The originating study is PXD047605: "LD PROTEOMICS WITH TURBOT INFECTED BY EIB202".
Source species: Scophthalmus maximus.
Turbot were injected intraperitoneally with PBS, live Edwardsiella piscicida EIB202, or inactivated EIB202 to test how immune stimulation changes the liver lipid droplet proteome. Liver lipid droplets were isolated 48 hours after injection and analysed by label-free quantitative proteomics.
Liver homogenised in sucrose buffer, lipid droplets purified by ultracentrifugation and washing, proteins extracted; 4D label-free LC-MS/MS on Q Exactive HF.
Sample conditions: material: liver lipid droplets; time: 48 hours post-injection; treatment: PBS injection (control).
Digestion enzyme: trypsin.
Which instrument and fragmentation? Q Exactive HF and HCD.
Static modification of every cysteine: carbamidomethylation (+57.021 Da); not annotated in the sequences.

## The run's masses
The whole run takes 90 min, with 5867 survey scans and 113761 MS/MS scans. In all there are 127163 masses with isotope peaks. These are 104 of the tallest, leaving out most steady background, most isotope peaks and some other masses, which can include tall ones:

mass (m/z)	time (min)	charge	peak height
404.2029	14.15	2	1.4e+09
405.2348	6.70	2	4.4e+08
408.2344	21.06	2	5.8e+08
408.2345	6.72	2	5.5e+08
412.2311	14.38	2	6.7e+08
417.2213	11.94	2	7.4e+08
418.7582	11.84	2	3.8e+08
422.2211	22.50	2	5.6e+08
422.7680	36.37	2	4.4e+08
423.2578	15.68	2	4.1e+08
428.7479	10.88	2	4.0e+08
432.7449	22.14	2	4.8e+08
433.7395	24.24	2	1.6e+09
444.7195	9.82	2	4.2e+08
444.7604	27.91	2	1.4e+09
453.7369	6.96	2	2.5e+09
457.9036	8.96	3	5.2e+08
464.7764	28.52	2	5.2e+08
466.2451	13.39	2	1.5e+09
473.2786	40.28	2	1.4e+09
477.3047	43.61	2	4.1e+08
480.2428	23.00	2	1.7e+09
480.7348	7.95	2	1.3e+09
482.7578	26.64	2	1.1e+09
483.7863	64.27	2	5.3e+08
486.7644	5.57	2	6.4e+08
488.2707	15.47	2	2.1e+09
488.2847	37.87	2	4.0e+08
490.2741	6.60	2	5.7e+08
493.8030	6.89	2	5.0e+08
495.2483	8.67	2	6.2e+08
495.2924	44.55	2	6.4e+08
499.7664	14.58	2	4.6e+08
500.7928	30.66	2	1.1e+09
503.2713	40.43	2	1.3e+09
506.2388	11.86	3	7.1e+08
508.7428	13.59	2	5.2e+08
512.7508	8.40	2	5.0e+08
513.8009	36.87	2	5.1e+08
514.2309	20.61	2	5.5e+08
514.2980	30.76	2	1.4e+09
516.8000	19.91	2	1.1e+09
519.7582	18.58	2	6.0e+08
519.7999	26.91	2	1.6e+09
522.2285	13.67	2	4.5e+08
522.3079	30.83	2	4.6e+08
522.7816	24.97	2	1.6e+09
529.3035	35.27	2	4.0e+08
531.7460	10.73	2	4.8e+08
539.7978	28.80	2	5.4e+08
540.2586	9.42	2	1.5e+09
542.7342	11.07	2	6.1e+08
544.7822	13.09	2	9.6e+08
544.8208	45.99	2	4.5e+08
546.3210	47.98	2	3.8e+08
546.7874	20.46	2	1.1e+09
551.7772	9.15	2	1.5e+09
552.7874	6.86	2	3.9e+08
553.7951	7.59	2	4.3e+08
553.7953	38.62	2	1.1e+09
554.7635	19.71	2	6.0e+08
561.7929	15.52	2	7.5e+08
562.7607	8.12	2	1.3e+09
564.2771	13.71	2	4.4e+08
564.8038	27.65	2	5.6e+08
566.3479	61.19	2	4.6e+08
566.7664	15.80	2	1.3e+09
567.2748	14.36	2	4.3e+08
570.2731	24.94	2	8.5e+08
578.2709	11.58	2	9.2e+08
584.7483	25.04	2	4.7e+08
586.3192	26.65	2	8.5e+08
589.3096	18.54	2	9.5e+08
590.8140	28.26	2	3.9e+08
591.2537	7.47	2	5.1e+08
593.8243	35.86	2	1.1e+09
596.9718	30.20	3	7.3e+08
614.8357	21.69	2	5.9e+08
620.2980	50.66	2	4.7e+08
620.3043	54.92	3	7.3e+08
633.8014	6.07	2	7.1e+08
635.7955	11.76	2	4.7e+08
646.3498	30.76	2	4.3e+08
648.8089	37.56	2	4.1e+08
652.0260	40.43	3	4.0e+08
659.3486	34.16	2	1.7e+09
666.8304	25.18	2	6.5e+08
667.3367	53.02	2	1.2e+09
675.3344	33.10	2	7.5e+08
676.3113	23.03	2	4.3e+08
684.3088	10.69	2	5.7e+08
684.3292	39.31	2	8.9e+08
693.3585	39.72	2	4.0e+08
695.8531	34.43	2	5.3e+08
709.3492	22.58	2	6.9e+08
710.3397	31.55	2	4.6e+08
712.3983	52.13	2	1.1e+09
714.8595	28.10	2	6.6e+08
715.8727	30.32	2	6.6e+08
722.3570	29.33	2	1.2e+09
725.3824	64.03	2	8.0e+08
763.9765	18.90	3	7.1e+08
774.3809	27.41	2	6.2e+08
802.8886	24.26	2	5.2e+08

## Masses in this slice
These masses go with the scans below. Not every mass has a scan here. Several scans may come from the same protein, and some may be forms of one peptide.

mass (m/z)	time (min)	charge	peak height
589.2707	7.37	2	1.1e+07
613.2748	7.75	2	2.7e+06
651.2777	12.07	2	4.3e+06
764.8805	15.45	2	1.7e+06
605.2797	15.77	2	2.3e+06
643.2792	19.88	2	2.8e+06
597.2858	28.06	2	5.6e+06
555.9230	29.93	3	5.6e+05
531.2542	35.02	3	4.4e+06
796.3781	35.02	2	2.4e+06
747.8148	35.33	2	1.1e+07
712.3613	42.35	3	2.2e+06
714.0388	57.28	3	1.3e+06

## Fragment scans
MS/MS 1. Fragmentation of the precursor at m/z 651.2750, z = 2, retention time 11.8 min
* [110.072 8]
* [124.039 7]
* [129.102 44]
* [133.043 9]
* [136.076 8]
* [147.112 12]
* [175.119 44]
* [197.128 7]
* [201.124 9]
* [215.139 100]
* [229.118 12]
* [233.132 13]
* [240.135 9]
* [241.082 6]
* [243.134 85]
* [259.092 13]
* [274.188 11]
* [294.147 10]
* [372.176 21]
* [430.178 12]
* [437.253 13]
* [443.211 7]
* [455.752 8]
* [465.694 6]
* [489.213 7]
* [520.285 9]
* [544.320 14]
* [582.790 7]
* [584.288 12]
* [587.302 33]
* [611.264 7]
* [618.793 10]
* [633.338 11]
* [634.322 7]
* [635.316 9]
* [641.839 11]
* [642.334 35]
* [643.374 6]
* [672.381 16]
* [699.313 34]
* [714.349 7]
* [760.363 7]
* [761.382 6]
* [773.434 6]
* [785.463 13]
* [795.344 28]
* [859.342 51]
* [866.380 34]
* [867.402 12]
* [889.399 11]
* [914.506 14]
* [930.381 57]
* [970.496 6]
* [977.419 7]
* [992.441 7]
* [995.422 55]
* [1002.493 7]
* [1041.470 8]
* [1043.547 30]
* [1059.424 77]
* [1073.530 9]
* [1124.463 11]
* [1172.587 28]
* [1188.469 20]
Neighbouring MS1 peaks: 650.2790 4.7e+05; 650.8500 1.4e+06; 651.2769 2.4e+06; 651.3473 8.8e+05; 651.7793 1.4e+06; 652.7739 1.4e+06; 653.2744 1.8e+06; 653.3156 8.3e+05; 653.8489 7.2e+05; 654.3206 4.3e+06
Interpreted peaks:
immonium C(cam) 133.043
immonium Y 136.076
y1 175.119
a2 215.139
internal EE-H2O 241.082
b2 243.134
internal EE 259.092
y2 274.188
b3 372.176
y6^2 430.178
y3 437.253
b4 443.211
y7^2 465.694
y4-CH4SO 520.285
y4 584.288
y5-CH4SO 635.316
y5 699.313
y6-CH4SO 795.344
y6 859.342
y7-CH4SO 866.380
y7 930.381
y8-CH4SO 995.422
y8 1059.424
y9-CH4SO 1124.463
y9 1188.469
Match: LEEACDM[Oxidation]YVR
Confidence: probable
Protein: NSF attachment protein alpha (NAPA, A0A8D3BFY3)
Looks chimeric with: KEEELQNALAR (2+), giving y5 544.320, y6 672.381, y7 785.463, y8 914.506, y9 1043.547, y10 1172.587

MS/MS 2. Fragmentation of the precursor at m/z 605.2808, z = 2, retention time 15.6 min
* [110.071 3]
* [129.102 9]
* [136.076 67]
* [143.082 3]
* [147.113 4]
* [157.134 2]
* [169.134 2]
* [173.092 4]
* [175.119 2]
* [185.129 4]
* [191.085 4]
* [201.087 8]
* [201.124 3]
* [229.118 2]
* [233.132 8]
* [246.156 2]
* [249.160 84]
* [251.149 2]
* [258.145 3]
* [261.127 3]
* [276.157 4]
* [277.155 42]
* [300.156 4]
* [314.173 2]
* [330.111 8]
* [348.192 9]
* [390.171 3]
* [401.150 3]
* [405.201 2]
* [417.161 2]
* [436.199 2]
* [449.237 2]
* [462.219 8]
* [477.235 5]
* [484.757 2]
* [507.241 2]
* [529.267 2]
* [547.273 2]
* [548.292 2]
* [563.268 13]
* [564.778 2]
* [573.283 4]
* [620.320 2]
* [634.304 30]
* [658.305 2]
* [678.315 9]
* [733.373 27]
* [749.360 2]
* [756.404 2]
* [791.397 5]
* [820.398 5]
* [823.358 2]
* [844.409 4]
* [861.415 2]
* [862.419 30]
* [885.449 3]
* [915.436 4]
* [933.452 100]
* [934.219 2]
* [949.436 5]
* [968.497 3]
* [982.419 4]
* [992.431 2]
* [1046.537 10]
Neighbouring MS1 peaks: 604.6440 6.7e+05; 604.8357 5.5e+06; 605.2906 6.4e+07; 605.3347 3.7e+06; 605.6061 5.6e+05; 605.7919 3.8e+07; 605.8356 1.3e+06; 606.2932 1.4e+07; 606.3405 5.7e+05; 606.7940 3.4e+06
Interpreted peaks:
y1-H2O 129.102
y1 147.113
a2 173.092
b2 201.087
y2-H2O 258.145
y2 276.157
b3-H2O 330.111
b4-H2O 401.150
y5-H2O 529.267
y5 547.273
precursor-CH4SO^2 573.283
y6 678.315
y7 791.397
Match: EAM[Oxidation]ALMAEAEK
Confidence: probable
Protein: NSF attachment protein alpha (NAPA, A0A8D3BFY3)
Looks chimeric with: YLAEVATGEEK (2+), giving b2 277.155, b3 348.192, y3 405.201, y4 462.219, b4 477.235, y5 563.268, y6 634.304, y7 733.373, y8 862.419, y9 933.452, y10 1046.537

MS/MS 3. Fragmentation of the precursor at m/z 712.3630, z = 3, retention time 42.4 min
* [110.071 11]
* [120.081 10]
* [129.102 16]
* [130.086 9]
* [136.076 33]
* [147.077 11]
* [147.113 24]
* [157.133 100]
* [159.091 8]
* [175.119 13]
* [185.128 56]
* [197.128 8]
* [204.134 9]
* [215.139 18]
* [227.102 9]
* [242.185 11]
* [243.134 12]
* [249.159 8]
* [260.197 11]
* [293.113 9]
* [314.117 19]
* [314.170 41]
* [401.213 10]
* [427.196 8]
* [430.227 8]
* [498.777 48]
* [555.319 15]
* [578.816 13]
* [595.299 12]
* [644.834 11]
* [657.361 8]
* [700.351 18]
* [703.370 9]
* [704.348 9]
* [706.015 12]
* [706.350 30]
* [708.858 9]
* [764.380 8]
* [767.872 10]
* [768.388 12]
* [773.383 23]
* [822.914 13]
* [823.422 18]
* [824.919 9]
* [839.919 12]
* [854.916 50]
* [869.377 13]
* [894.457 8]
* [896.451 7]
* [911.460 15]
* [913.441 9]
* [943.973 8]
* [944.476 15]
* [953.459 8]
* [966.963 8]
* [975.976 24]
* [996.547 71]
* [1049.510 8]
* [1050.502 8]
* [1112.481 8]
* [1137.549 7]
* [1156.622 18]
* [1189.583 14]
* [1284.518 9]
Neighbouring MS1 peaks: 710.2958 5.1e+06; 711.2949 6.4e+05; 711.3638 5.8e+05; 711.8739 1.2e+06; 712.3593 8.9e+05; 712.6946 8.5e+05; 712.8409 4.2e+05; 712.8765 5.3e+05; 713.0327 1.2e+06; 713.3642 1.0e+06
Interpreted peaks:
immonium H 110.071
y1-H2O 129.102
y1-NH3 130.086
immonium Y 136.076
y1 147.113
a2 157.133
b2 185.128
internal TL-H2O 197.128
internal TL 215.139
y2-H2O 242.185
internal IE 243.134
y2 260.197
internal YE 293.113
b3 314.170
y11^2 595.299
y12^2 644.834
y13-NH3^2 700.351
precursor-H2O^3 706.350
y13^2 708.858
y14-H2O^2 764.380
y14^2 773.383
y15-CH4SO^2 822.914
y7 823.422
y15^2 854.916
y8 894.457
y16^2 911.460
y17-CH4SO^2 943.973
y17-CH4SO^2 13C 944.476
y17-H2O^2 966.963
y17^2 975.976
y11 1189.583
Match: AIEIYEQVGTHAM[Oxidation]DSTLLK
Confidence: confident
Protein: NSF attachment protein alpha (NAPA, A0A8D3BFY3)

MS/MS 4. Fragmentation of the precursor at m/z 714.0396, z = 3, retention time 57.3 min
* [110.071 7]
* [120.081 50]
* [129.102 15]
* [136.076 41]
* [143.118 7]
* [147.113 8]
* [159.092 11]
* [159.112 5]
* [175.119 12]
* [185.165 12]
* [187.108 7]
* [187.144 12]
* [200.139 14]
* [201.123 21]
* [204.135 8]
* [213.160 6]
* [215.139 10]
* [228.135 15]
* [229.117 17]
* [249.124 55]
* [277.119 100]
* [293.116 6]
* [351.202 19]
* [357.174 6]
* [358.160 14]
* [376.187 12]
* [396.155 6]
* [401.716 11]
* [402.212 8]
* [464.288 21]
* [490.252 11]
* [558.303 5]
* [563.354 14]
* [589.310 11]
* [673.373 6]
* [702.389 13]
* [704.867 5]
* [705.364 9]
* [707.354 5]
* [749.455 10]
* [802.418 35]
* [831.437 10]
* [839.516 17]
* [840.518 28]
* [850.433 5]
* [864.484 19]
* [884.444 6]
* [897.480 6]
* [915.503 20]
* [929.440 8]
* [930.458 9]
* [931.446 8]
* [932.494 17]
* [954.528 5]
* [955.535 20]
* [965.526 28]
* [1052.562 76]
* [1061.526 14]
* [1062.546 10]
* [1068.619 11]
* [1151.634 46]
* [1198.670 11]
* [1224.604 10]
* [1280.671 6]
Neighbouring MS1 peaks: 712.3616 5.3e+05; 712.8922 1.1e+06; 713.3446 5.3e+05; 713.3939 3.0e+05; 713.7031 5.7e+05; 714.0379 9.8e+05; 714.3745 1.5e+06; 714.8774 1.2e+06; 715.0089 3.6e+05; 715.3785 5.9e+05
Interpreted peaks:
immonium H 110.071
y1-H2O 129.102
immonium Y 136.076
y1 147.113
b7^2 401.716
y4 490.252
y5 589.310
b6 673.373
y6 702.389
b7 802.418
y7 831.437
b8-H2O 897.480
b8 915.503
y8 932.494
y9 1061.526
y10 1224.604
Match: HHITIAEIYETELVDIDK isolated at M+1
Confidence: confident
Protein: NSF attachment protein alpha (NAPA, A0A8D3BFY3)

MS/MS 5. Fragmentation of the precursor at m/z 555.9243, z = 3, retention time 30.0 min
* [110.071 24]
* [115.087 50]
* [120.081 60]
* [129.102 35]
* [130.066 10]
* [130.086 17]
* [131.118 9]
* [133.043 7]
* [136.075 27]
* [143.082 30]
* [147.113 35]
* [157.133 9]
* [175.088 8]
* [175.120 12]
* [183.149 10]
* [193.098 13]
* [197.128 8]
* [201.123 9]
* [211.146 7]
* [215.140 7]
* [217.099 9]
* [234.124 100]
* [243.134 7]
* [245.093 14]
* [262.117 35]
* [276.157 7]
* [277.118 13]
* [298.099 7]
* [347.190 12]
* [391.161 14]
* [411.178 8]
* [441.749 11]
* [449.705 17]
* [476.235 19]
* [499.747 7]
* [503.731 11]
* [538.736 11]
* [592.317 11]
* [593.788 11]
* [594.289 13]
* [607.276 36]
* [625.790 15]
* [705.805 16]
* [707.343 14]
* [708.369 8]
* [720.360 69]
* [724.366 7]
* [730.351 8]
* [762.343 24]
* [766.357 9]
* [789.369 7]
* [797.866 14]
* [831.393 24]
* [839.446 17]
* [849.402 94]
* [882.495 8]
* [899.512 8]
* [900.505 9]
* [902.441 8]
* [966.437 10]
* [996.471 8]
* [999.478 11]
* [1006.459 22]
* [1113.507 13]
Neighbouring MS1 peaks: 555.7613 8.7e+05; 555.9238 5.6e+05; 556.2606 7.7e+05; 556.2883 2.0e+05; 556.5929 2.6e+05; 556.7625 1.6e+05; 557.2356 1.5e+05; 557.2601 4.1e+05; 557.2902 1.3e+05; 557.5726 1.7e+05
Interpreted peaks:
immonium H 110.071
a2 115.087
immonium F 120.081
y1-H2O 129.102
y1-NH3 130.086
immonium C(cam) 133.043
b2 143.082
y1 147.113
y2-NH3 201.123
y5 592.317
y10-CH4SO^2 593.788
y10-CH4SO^2 13C 594.289
y10^2 625.790
y11^2 705.805
y6 707.343
y12-CH4SO^2 730.351
y12^2 762.343
y13^2 797.866
y8-CH4SO 902.441
y8 966.437
y9 1113.507
Match: AALCHFCVDM[Oxidation]LNAK
Confidence: confident
Protein: NSF attachment protein alpha (NAPA, A0A8D3BFY3)
Looks chimeric with: NFELMEAEK (2+), giving b2 262.117, y2 276.157, b3 391.161, y4 476.235, y5 607.276, y6 720.360, y7 849.402, y8 996.471

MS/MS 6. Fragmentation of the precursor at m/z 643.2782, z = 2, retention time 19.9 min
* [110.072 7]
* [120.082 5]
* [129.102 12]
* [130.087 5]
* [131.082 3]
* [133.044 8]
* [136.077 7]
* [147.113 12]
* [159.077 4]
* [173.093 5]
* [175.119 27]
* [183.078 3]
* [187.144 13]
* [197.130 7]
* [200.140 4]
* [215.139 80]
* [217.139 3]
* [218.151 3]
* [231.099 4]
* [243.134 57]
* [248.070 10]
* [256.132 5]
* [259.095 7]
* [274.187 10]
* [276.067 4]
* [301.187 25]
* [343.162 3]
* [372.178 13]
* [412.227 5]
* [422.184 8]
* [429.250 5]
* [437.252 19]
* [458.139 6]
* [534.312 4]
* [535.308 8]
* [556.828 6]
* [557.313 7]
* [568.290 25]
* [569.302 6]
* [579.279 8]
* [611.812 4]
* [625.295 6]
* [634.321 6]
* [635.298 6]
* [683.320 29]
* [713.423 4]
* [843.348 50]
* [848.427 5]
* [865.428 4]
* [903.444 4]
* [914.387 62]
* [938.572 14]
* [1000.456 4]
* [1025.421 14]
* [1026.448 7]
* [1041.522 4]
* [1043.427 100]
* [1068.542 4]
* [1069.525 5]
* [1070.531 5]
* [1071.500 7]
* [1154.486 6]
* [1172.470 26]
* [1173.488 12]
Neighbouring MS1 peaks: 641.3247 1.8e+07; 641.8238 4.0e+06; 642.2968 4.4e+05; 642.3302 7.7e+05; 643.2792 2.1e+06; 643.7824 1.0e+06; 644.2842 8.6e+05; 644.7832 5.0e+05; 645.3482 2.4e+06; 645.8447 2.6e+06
Relative to scan 1, this peptide measures about 15.99 Da lighter. Recurring here: that scan's b2, b3, y1, y2 and y3. Shifted by that mass: that scan's y4 to 568.290, y5 to 683.320, y6 to 843.348, y7 to 914.387, y8 to 1043.427.
Interpreted peaks:
immonium C(cam) 133.044
immonium Y 136.077
y1 175.119
a2 215.139
b2 243.134
internal CD-CO 248.070
y2 274.187
internal CD 276.067
b3 372.178
y3 437.252
y4 568.290
y5 683.320
y6 843.348
y7 914.387
y8-H2O 1025.421
y8 1043.427
y9 1172.470
Match: LEEACDMYVR
Confidence: probable
Protein: NSF attachment protein alpha (NAPA, A0A8D3BFY3)

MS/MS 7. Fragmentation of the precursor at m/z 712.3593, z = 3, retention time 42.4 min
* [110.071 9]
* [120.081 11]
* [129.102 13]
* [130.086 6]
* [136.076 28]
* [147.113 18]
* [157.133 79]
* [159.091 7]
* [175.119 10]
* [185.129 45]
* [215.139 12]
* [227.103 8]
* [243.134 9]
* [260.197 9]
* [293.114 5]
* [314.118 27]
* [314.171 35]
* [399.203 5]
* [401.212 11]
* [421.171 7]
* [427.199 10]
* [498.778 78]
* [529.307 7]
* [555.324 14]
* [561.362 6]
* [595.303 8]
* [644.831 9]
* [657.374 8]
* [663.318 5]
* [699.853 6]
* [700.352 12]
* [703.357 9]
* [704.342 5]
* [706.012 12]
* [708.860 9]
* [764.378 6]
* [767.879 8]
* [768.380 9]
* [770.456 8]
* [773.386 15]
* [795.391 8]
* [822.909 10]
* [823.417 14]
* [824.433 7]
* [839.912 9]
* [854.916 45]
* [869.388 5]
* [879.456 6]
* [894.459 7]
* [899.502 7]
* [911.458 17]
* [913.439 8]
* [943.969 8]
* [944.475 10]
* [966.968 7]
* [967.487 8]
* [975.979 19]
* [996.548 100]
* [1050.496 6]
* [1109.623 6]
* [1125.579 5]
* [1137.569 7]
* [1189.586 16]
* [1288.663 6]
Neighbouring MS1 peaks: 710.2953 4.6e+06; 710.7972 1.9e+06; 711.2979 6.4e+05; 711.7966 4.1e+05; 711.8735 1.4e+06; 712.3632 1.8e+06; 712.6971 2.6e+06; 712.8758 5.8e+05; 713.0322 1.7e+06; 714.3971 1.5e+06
Same precursor as scan 3 and at about the same time. Shared peaks include scan 3's y11, y11^2, y12^2, y13^2, y14^2, y15^2, y16^2 and y17^2.
Interpreted peaks:
immonium H 110.071
y1-H2O 129.102
y1-NH3 130.086
immonium Y 136.076
y1 147.113
a2 157.133
b2 185.129
internal TL 215.139
internal IE 243.134
y2 260.197
internal YE 293.114
b3 314.171
internal YEQ 421.171
y5 561.362
y11^2 595.303
y12^2 644.831
y13-H2O^2 699.853
y13-NH3^2 700.352
y13^2 708.860
y14-H2O^2 764.378
y14^2 773.386
y7 823.417
y15^2 854.916
y16-CH4SO^2 879.456
y8 894.459
y16^2 911.458
y17-H2O^2 966.968
y17^2 975.979
y11 1189.586
y12 1288.663
Match: AIEIYEQVGTHAM[Oxidation]DSTLLK
Confidence: confident
Protein: NSF attachment protein alpha (NAPA, A0A8D3BFY3)

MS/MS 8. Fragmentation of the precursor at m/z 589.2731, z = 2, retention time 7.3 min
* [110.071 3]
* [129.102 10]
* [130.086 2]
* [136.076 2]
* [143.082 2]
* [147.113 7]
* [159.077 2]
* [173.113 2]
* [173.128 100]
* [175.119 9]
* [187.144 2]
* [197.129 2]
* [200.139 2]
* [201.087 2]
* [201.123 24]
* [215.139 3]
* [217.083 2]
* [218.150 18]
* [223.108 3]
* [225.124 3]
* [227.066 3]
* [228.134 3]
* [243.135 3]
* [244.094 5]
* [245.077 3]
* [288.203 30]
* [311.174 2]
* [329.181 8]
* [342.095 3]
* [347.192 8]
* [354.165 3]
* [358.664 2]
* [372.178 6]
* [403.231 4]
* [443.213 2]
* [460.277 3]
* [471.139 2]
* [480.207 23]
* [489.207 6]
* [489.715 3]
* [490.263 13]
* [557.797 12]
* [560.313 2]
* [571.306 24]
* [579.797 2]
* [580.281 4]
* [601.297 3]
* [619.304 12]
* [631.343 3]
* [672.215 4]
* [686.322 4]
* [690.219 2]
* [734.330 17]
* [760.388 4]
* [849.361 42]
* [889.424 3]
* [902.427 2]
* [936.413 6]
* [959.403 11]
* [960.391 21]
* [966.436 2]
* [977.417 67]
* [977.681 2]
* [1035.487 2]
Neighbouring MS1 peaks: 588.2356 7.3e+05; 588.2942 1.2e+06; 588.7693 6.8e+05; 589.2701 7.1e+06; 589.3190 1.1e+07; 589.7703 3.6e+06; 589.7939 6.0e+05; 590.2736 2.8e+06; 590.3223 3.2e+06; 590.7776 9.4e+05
Interpreted peaks:
a2 173.128
y1 175.119
internal VQ-CO 200.139
b2 201.123
internal ES 217.083
internal DE-H2O 227.066
internal VQ 228.134
internal QD 244.094
internal DE 245.077
y2 288.203
b3-H2O 311.174
b3 329.181
y6-H2O^2 358.664
y3 403.231
y8-H2O^2 480.207
y8^2 489.207
y4 490.263
y5-H2O 601.297
y5 619.304
y6 734.330
y7 849.361
y8-H2O 959.403
y8-NH3 960.391
y8 977.417
Match: TVQDDESDLR
Confidence: confident
Protein: NSF attachment protein alpha (NAPA, A0A8D3BFY3)

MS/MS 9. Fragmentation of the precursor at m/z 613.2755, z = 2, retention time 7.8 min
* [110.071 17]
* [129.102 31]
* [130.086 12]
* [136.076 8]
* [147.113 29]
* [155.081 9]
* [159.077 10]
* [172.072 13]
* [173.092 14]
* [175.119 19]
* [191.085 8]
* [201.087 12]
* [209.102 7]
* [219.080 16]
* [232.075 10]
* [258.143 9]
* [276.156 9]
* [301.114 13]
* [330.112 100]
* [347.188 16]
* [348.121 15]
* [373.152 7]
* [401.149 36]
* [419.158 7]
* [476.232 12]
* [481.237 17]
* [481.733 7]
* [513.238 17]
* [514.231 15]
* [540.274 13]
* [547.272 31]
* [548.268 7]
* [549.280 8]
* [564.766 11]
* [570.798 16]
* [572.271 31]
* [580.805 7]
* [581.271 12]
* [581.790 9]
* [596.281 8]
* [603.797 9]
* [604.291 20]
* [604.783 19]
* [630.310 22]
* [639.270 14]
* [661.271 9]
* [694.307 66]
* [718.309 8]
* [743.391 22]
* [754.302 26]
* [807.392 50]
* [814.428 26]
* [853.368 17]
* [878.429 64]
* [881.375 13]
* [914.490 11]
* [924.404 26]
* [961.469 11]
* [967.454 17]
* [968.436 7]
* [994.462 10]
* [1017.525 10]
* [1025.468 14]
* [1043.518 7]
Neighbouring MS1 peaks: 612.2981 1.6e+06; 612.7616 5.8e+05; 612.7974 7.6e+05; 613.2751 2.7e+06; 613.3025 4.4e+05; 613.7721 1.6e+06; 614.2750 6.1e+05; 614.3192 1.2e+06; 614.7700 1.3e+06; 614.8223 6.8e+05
Relative to scan 2, the neutral mass is about 15.99 Da heavier. Recurring here: that scan's b2, y1, y2 and y5. Shifted by that mass: scan 2's y6 to 694.307, y7 to 807.392.
Interpreted peaks:
y1-H2O 129.102
y1-NH3 130.086
y1 147.113
a2 173.092
internal AM[Oxidation]-CO 191.085
b2 201.087
internal AM[Oxidation] 219.080
y2-H2O 258.143
y2 276.156
b3-H2O 330.112
y3 347.188
b3 348.121
b4-H2O 401.149
b4 419.158
y4 476.232
y9-CH4SO^2 481.237
y9^2 513.238
b5-H2O 514.231
y5 547.272
y6-CH4SO 630.310
b6-H2O 661.271
y6 694.307
y7-CH4SO 743.391
y7 807.392
y8-CH4SO 814.428
y8 878.429
y9-CH4SO 961.469
y9 1025.468
Match: EAM[Oxidation]ALM[Oxidation]AEAEK
Confidence: confident
Protein: NSF attachment protein alpha (NAPA, A0A8D3BFY3)
Looks chimeric with: NGEAVDYEGDR (2+), giving b2 172.072, y1 175.119, b3 301.114, y5 639.270, y6 754.302, y7 853.368, y8 924.404

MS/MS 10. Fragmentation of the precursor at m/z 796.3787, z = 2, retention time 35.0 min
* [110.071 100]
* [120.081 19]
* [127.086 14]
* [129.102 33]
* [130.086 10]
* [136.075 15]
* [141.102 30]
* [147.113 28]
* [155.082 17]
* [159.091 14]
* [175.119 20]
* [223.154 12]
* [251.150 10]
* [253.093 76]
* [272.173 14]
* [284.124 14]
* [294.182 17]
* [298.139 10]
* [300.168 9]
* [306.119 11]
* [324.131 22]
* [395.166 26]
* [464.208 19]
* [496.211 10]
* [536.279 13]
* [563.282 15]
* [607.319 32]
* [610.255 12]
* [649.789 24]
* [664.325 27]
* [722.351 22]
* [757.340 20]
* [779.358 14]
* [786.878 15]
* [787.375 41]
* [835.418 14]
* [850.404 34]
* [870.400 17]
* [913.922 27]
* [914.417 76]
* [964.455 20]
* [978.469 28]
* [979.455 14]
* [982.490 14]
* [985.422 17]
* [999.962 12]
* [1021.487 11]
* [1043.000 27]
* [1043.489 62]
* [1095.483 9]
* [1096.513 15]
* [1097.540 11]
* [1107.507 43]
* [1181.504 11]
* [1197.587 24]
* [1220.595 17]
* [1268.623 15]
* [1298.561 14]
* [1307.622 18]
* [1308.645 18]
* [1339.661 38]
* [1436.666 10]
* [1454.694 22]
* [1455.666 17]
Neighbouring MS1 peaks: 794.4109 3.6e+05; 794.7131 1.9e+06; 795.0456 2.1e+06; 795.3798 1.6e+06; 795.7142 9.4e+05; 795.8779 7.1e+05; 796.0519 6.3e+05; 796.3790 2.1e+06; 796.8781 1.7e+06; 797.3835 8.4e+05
Interpreted peaks:
immonium H 110.071
immonium F 120.081
y1-H2O 129.102
y1-NH3 130.086
y1 147.113
b2 253.093
y2 294.182
b3-H2O 306.119
b3 324.131
b4 395.166
b5 496.211
y5 536.279
y6 607.319
b6 610.255
b13^2 649.789
y7 722.351
b7 757.340
precursor-H2O^2 787.375
y8 835.418
b8 870.400
y9 982.490
b9 985.422
b11-H2O 1095.483
y11 1197.587
y12 1268.623
b13 1298.561
y13 1339.661
y14-H2O 1436.666
y14 1454.694
Match: HDAATNFIDAGNAFK
Confidence: confident
Protein: NSF attachment protein alpha (NAPA, A0A8D3BFY3)

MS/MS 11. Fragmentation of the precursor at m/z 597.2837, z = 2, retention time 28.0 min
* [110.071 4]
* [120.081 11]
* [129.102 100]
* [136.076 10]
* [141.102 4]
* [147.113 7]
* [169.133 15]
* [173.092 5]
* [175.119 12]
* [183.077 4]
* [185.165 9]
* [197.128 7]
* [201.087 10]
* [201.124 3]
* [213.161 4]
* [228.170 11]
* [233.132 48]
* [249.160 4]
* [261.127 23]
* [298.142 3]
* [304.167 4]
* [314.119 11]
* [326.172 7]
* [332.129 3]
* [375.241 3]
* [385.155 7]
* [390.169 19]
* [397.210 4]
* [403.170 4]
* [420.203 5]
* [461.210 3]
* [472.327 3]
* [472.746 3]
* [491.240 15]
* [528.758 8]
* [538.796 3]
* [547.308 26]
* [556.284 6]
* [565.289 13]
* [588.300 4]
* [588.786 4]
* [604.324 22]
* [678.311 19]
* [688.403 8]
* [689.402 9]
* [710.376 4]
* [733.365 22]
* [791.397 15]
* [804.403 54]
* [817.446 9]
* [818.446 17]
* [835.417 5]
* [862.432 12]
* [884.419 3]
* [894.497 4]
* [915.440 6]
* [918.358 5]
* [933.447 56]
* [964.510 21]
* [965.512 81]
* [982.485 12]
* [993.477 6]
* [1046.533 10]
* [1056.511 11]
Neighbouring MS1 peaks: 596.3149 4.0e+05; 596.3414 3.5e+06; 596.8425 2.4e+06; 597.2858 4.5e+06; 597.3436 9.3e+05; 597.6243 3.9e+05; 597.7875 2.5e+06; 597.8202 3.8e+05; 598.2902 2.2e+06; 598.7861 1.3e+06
Against scan 2, the neutral mass is about 15.99 Da lighter. The peaks in common include that scan's b2, y1, y6 and y7.
Interpreted peaks:
y1-H2O 129.102
y1 147.113
a2 173.092
b2-H2O 183.077
b2 201.087
b3-H2O 314.119
b3 332.129
b4-H2O 385.155
b4 403.170
y6 678.311
y7 791.397
y8 862.432
y9 993.477
Match: EAMALMAEAEK
Confidence: probable
Protein: NSF attachment protein alpha (NAPA, A0A8D3BFY3)
Looks chimeric with: VKFESELAIR (2+), giving y1 175.119, b2 228.170, b3 375.241, y4 472.327, y6 688.403, y7 817.446, y8 964.510

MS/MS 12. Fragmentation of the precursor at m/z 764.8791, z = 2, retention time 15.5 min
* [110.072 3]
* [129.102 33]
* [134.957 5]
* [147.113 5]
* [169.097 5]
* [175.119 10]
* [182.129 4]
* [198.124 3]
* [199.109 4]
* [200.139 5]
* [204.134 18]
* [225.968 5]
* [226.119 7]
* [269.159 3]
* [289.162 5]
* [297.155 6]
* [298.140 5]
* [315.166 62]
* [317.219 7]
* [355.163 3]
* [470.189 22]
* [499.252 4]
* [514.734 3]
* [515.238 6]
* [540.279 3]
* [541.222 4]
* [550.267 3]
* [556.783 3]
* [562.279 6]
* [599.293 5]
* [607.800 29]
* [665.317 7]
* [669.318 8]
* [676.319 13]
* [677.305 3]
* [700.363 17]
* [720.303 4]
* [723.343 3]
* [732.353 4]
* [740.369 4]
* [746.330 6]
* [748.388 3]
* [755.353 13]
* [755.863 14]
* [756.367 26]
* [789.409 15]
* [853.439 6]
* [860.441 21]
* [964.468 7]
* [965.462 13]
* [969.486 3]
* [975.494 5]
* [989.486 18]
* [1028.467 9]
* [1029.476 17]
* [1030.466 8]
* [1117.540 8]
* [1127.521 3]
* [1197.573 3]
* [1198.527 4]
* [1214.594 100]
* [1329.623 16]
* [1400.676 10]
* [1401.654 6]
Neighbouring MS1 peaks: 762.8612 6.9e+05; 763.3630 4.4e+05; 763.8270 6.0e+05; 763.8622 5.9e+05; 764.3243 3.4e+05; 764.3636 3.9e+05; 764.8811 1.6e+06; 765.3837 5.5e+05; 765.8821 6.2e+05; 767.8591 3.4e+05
Interpreted peaks:
y1 175.119
b2-H2O 182.129
internal PQ-CO 198.124
b2 200.139
internal PQ 226.119
y2 289.162
b3-H2O 297.155
b3-NH3 298.140
b3 315.166
internal PQE 355.163
internal DPQE 470.189
b5 540.279
y9-H2O^2 550.267
y4 562.279
y10-NH3^2 599.293
y10^2 607.800
y11^2 665.317
b6 669.318
y5 676.319
b7-NH3 723.343
b7 740.369
precursor-NH3^2 756.367
y6 789.409
b8 853.439
y7 860.441
y8 989.486
y9 1117.540
b10 1127.521
y10-NH3 1197.573
y10 1214.594
y11 1329.623
y12 1400.676
Match: KADPQEAINCLNR
Confidence: confident
Protein: NSF attachment protein alpha (NAPA, A0A8D3BFY3)

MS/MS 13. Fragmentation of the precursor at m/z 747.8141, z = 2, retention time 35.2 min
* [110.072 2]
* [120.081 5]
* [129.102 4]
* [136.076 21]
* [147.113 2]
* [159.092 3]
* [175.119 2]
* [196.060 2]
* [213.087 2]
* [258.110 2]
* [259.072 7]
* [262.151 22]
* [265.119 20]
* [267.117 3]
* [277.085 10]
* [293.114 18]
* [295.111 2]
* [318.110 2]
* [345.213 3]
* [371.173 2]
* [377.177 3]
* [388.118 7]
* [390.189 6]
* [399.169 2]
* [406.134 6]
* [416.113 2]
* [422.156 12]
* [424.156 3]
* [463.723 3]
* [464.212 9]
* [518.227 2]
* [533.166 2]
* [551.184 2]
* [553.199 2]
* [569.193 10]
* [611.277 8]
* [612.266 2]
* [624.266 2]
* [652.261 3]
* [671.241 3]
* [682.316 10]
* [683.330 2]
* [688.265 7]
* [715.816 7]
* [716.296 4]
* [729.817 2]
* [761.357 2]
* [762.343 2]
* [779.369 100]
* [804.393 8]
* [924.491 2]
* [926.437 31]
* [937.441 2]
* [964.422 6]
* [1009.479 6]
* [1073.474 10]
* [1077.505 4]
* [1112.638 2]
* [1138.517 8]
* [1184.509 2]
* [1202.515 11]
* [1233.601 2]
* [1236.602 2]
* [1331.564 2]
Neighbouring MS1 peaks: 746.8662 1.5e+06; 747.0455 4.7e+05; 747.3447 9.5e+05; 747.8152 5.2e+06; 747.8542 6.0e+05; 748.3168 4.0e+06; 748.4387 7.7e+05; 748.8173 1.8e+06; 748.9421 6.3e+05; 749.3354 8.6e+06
Interpreted peaks:
immonium F 120.081
immonium Y 136.076
y1 175.119
y2 262.151
a2 265.119
internal M[Oxidation]F-CO 267.117
internal EM[Oxidation] 277.085
b2 293.114
internal M[Oxidation]F 295.111
y3 377.177
y7^2 390.189
b3 422.156
internal EM[Oxidation]F 424.156
y8^2 463.723
y4 464.212
internal PAFSD 518.227
b4-H2O 551.184
internal EEM[Oxidation]F 553.199
b4 569.193
y5 611.277
b5-CH4SO 652.261
y6 682.316
precursor-CH4SO^2 715.816
y7-H2O 761.357
y7-NH3 762.343
y7 779.369
y8 926.437
y9-CH4SO 1009.479
y9 1073.474
y10-CH4SO 1138.517
y10-H2O 1184.509
y10 1202.515
y11 1331.564
Match: YEEM[Oxidation]FPAFSDSR
Confidence: confident
Protein: NSF attachment protein alpha (NAPA, A0A8D3BFY3)
Looks chimeric with: EMGVLCPTGCELK (2+), giving y1 147.113, b3 318.110, y7 804.393, y8 964.422, y9 1077.505, y11 1233.601

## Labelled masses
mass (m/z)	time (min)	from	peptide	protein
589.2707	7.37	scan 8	TVQDDESDLR	NAPA
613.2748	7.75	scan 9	EAM[Oxidation]ALM[Oxidation]AEAEK	NAPA
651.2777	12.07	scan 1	LEEACDM[Oxidation]YVR	NAPA
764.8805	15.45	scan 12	KADPQEAINCLNR	NAPA
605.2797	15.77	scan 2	EAM[Oxidation]ALMAEAEK	NAPA
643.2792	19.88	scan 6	LEEACDMYVR	NAPA
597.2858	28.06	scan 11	EAMALMAEAEK	NAPA
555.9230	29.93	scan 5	AALCHFCVDM[Oxidation]LNAK	NAPA
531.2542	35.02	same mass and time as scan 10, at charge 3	HDAATNFIDAGNAFK	NAPA
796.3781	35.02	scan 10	HDAATNFIDAGNAFK	NAPA
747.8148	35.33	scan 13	YEEM[Oxidation]FPAFSDSR	NAPA
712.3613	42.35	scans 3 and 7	AIEIYEQVGTHAM[Oxidation]DSTLLK	NAPA
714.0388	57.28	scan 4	HHITIAEIYETELVDIDK isolated at M+1	NAPA

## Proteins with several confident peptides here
- Scans 1, 2, 3, 4, 5, 6, 7, 8, 9, 10, 11, 12 and 13: 9 peptides of NSF attachment protein alpha (NAPA, A0A8D3BFY3). These scans cover residues 9-19, 38-47, 79-106, 123-140, 181-199, 209-222, 228-239 and 286-295 of its 295 residues.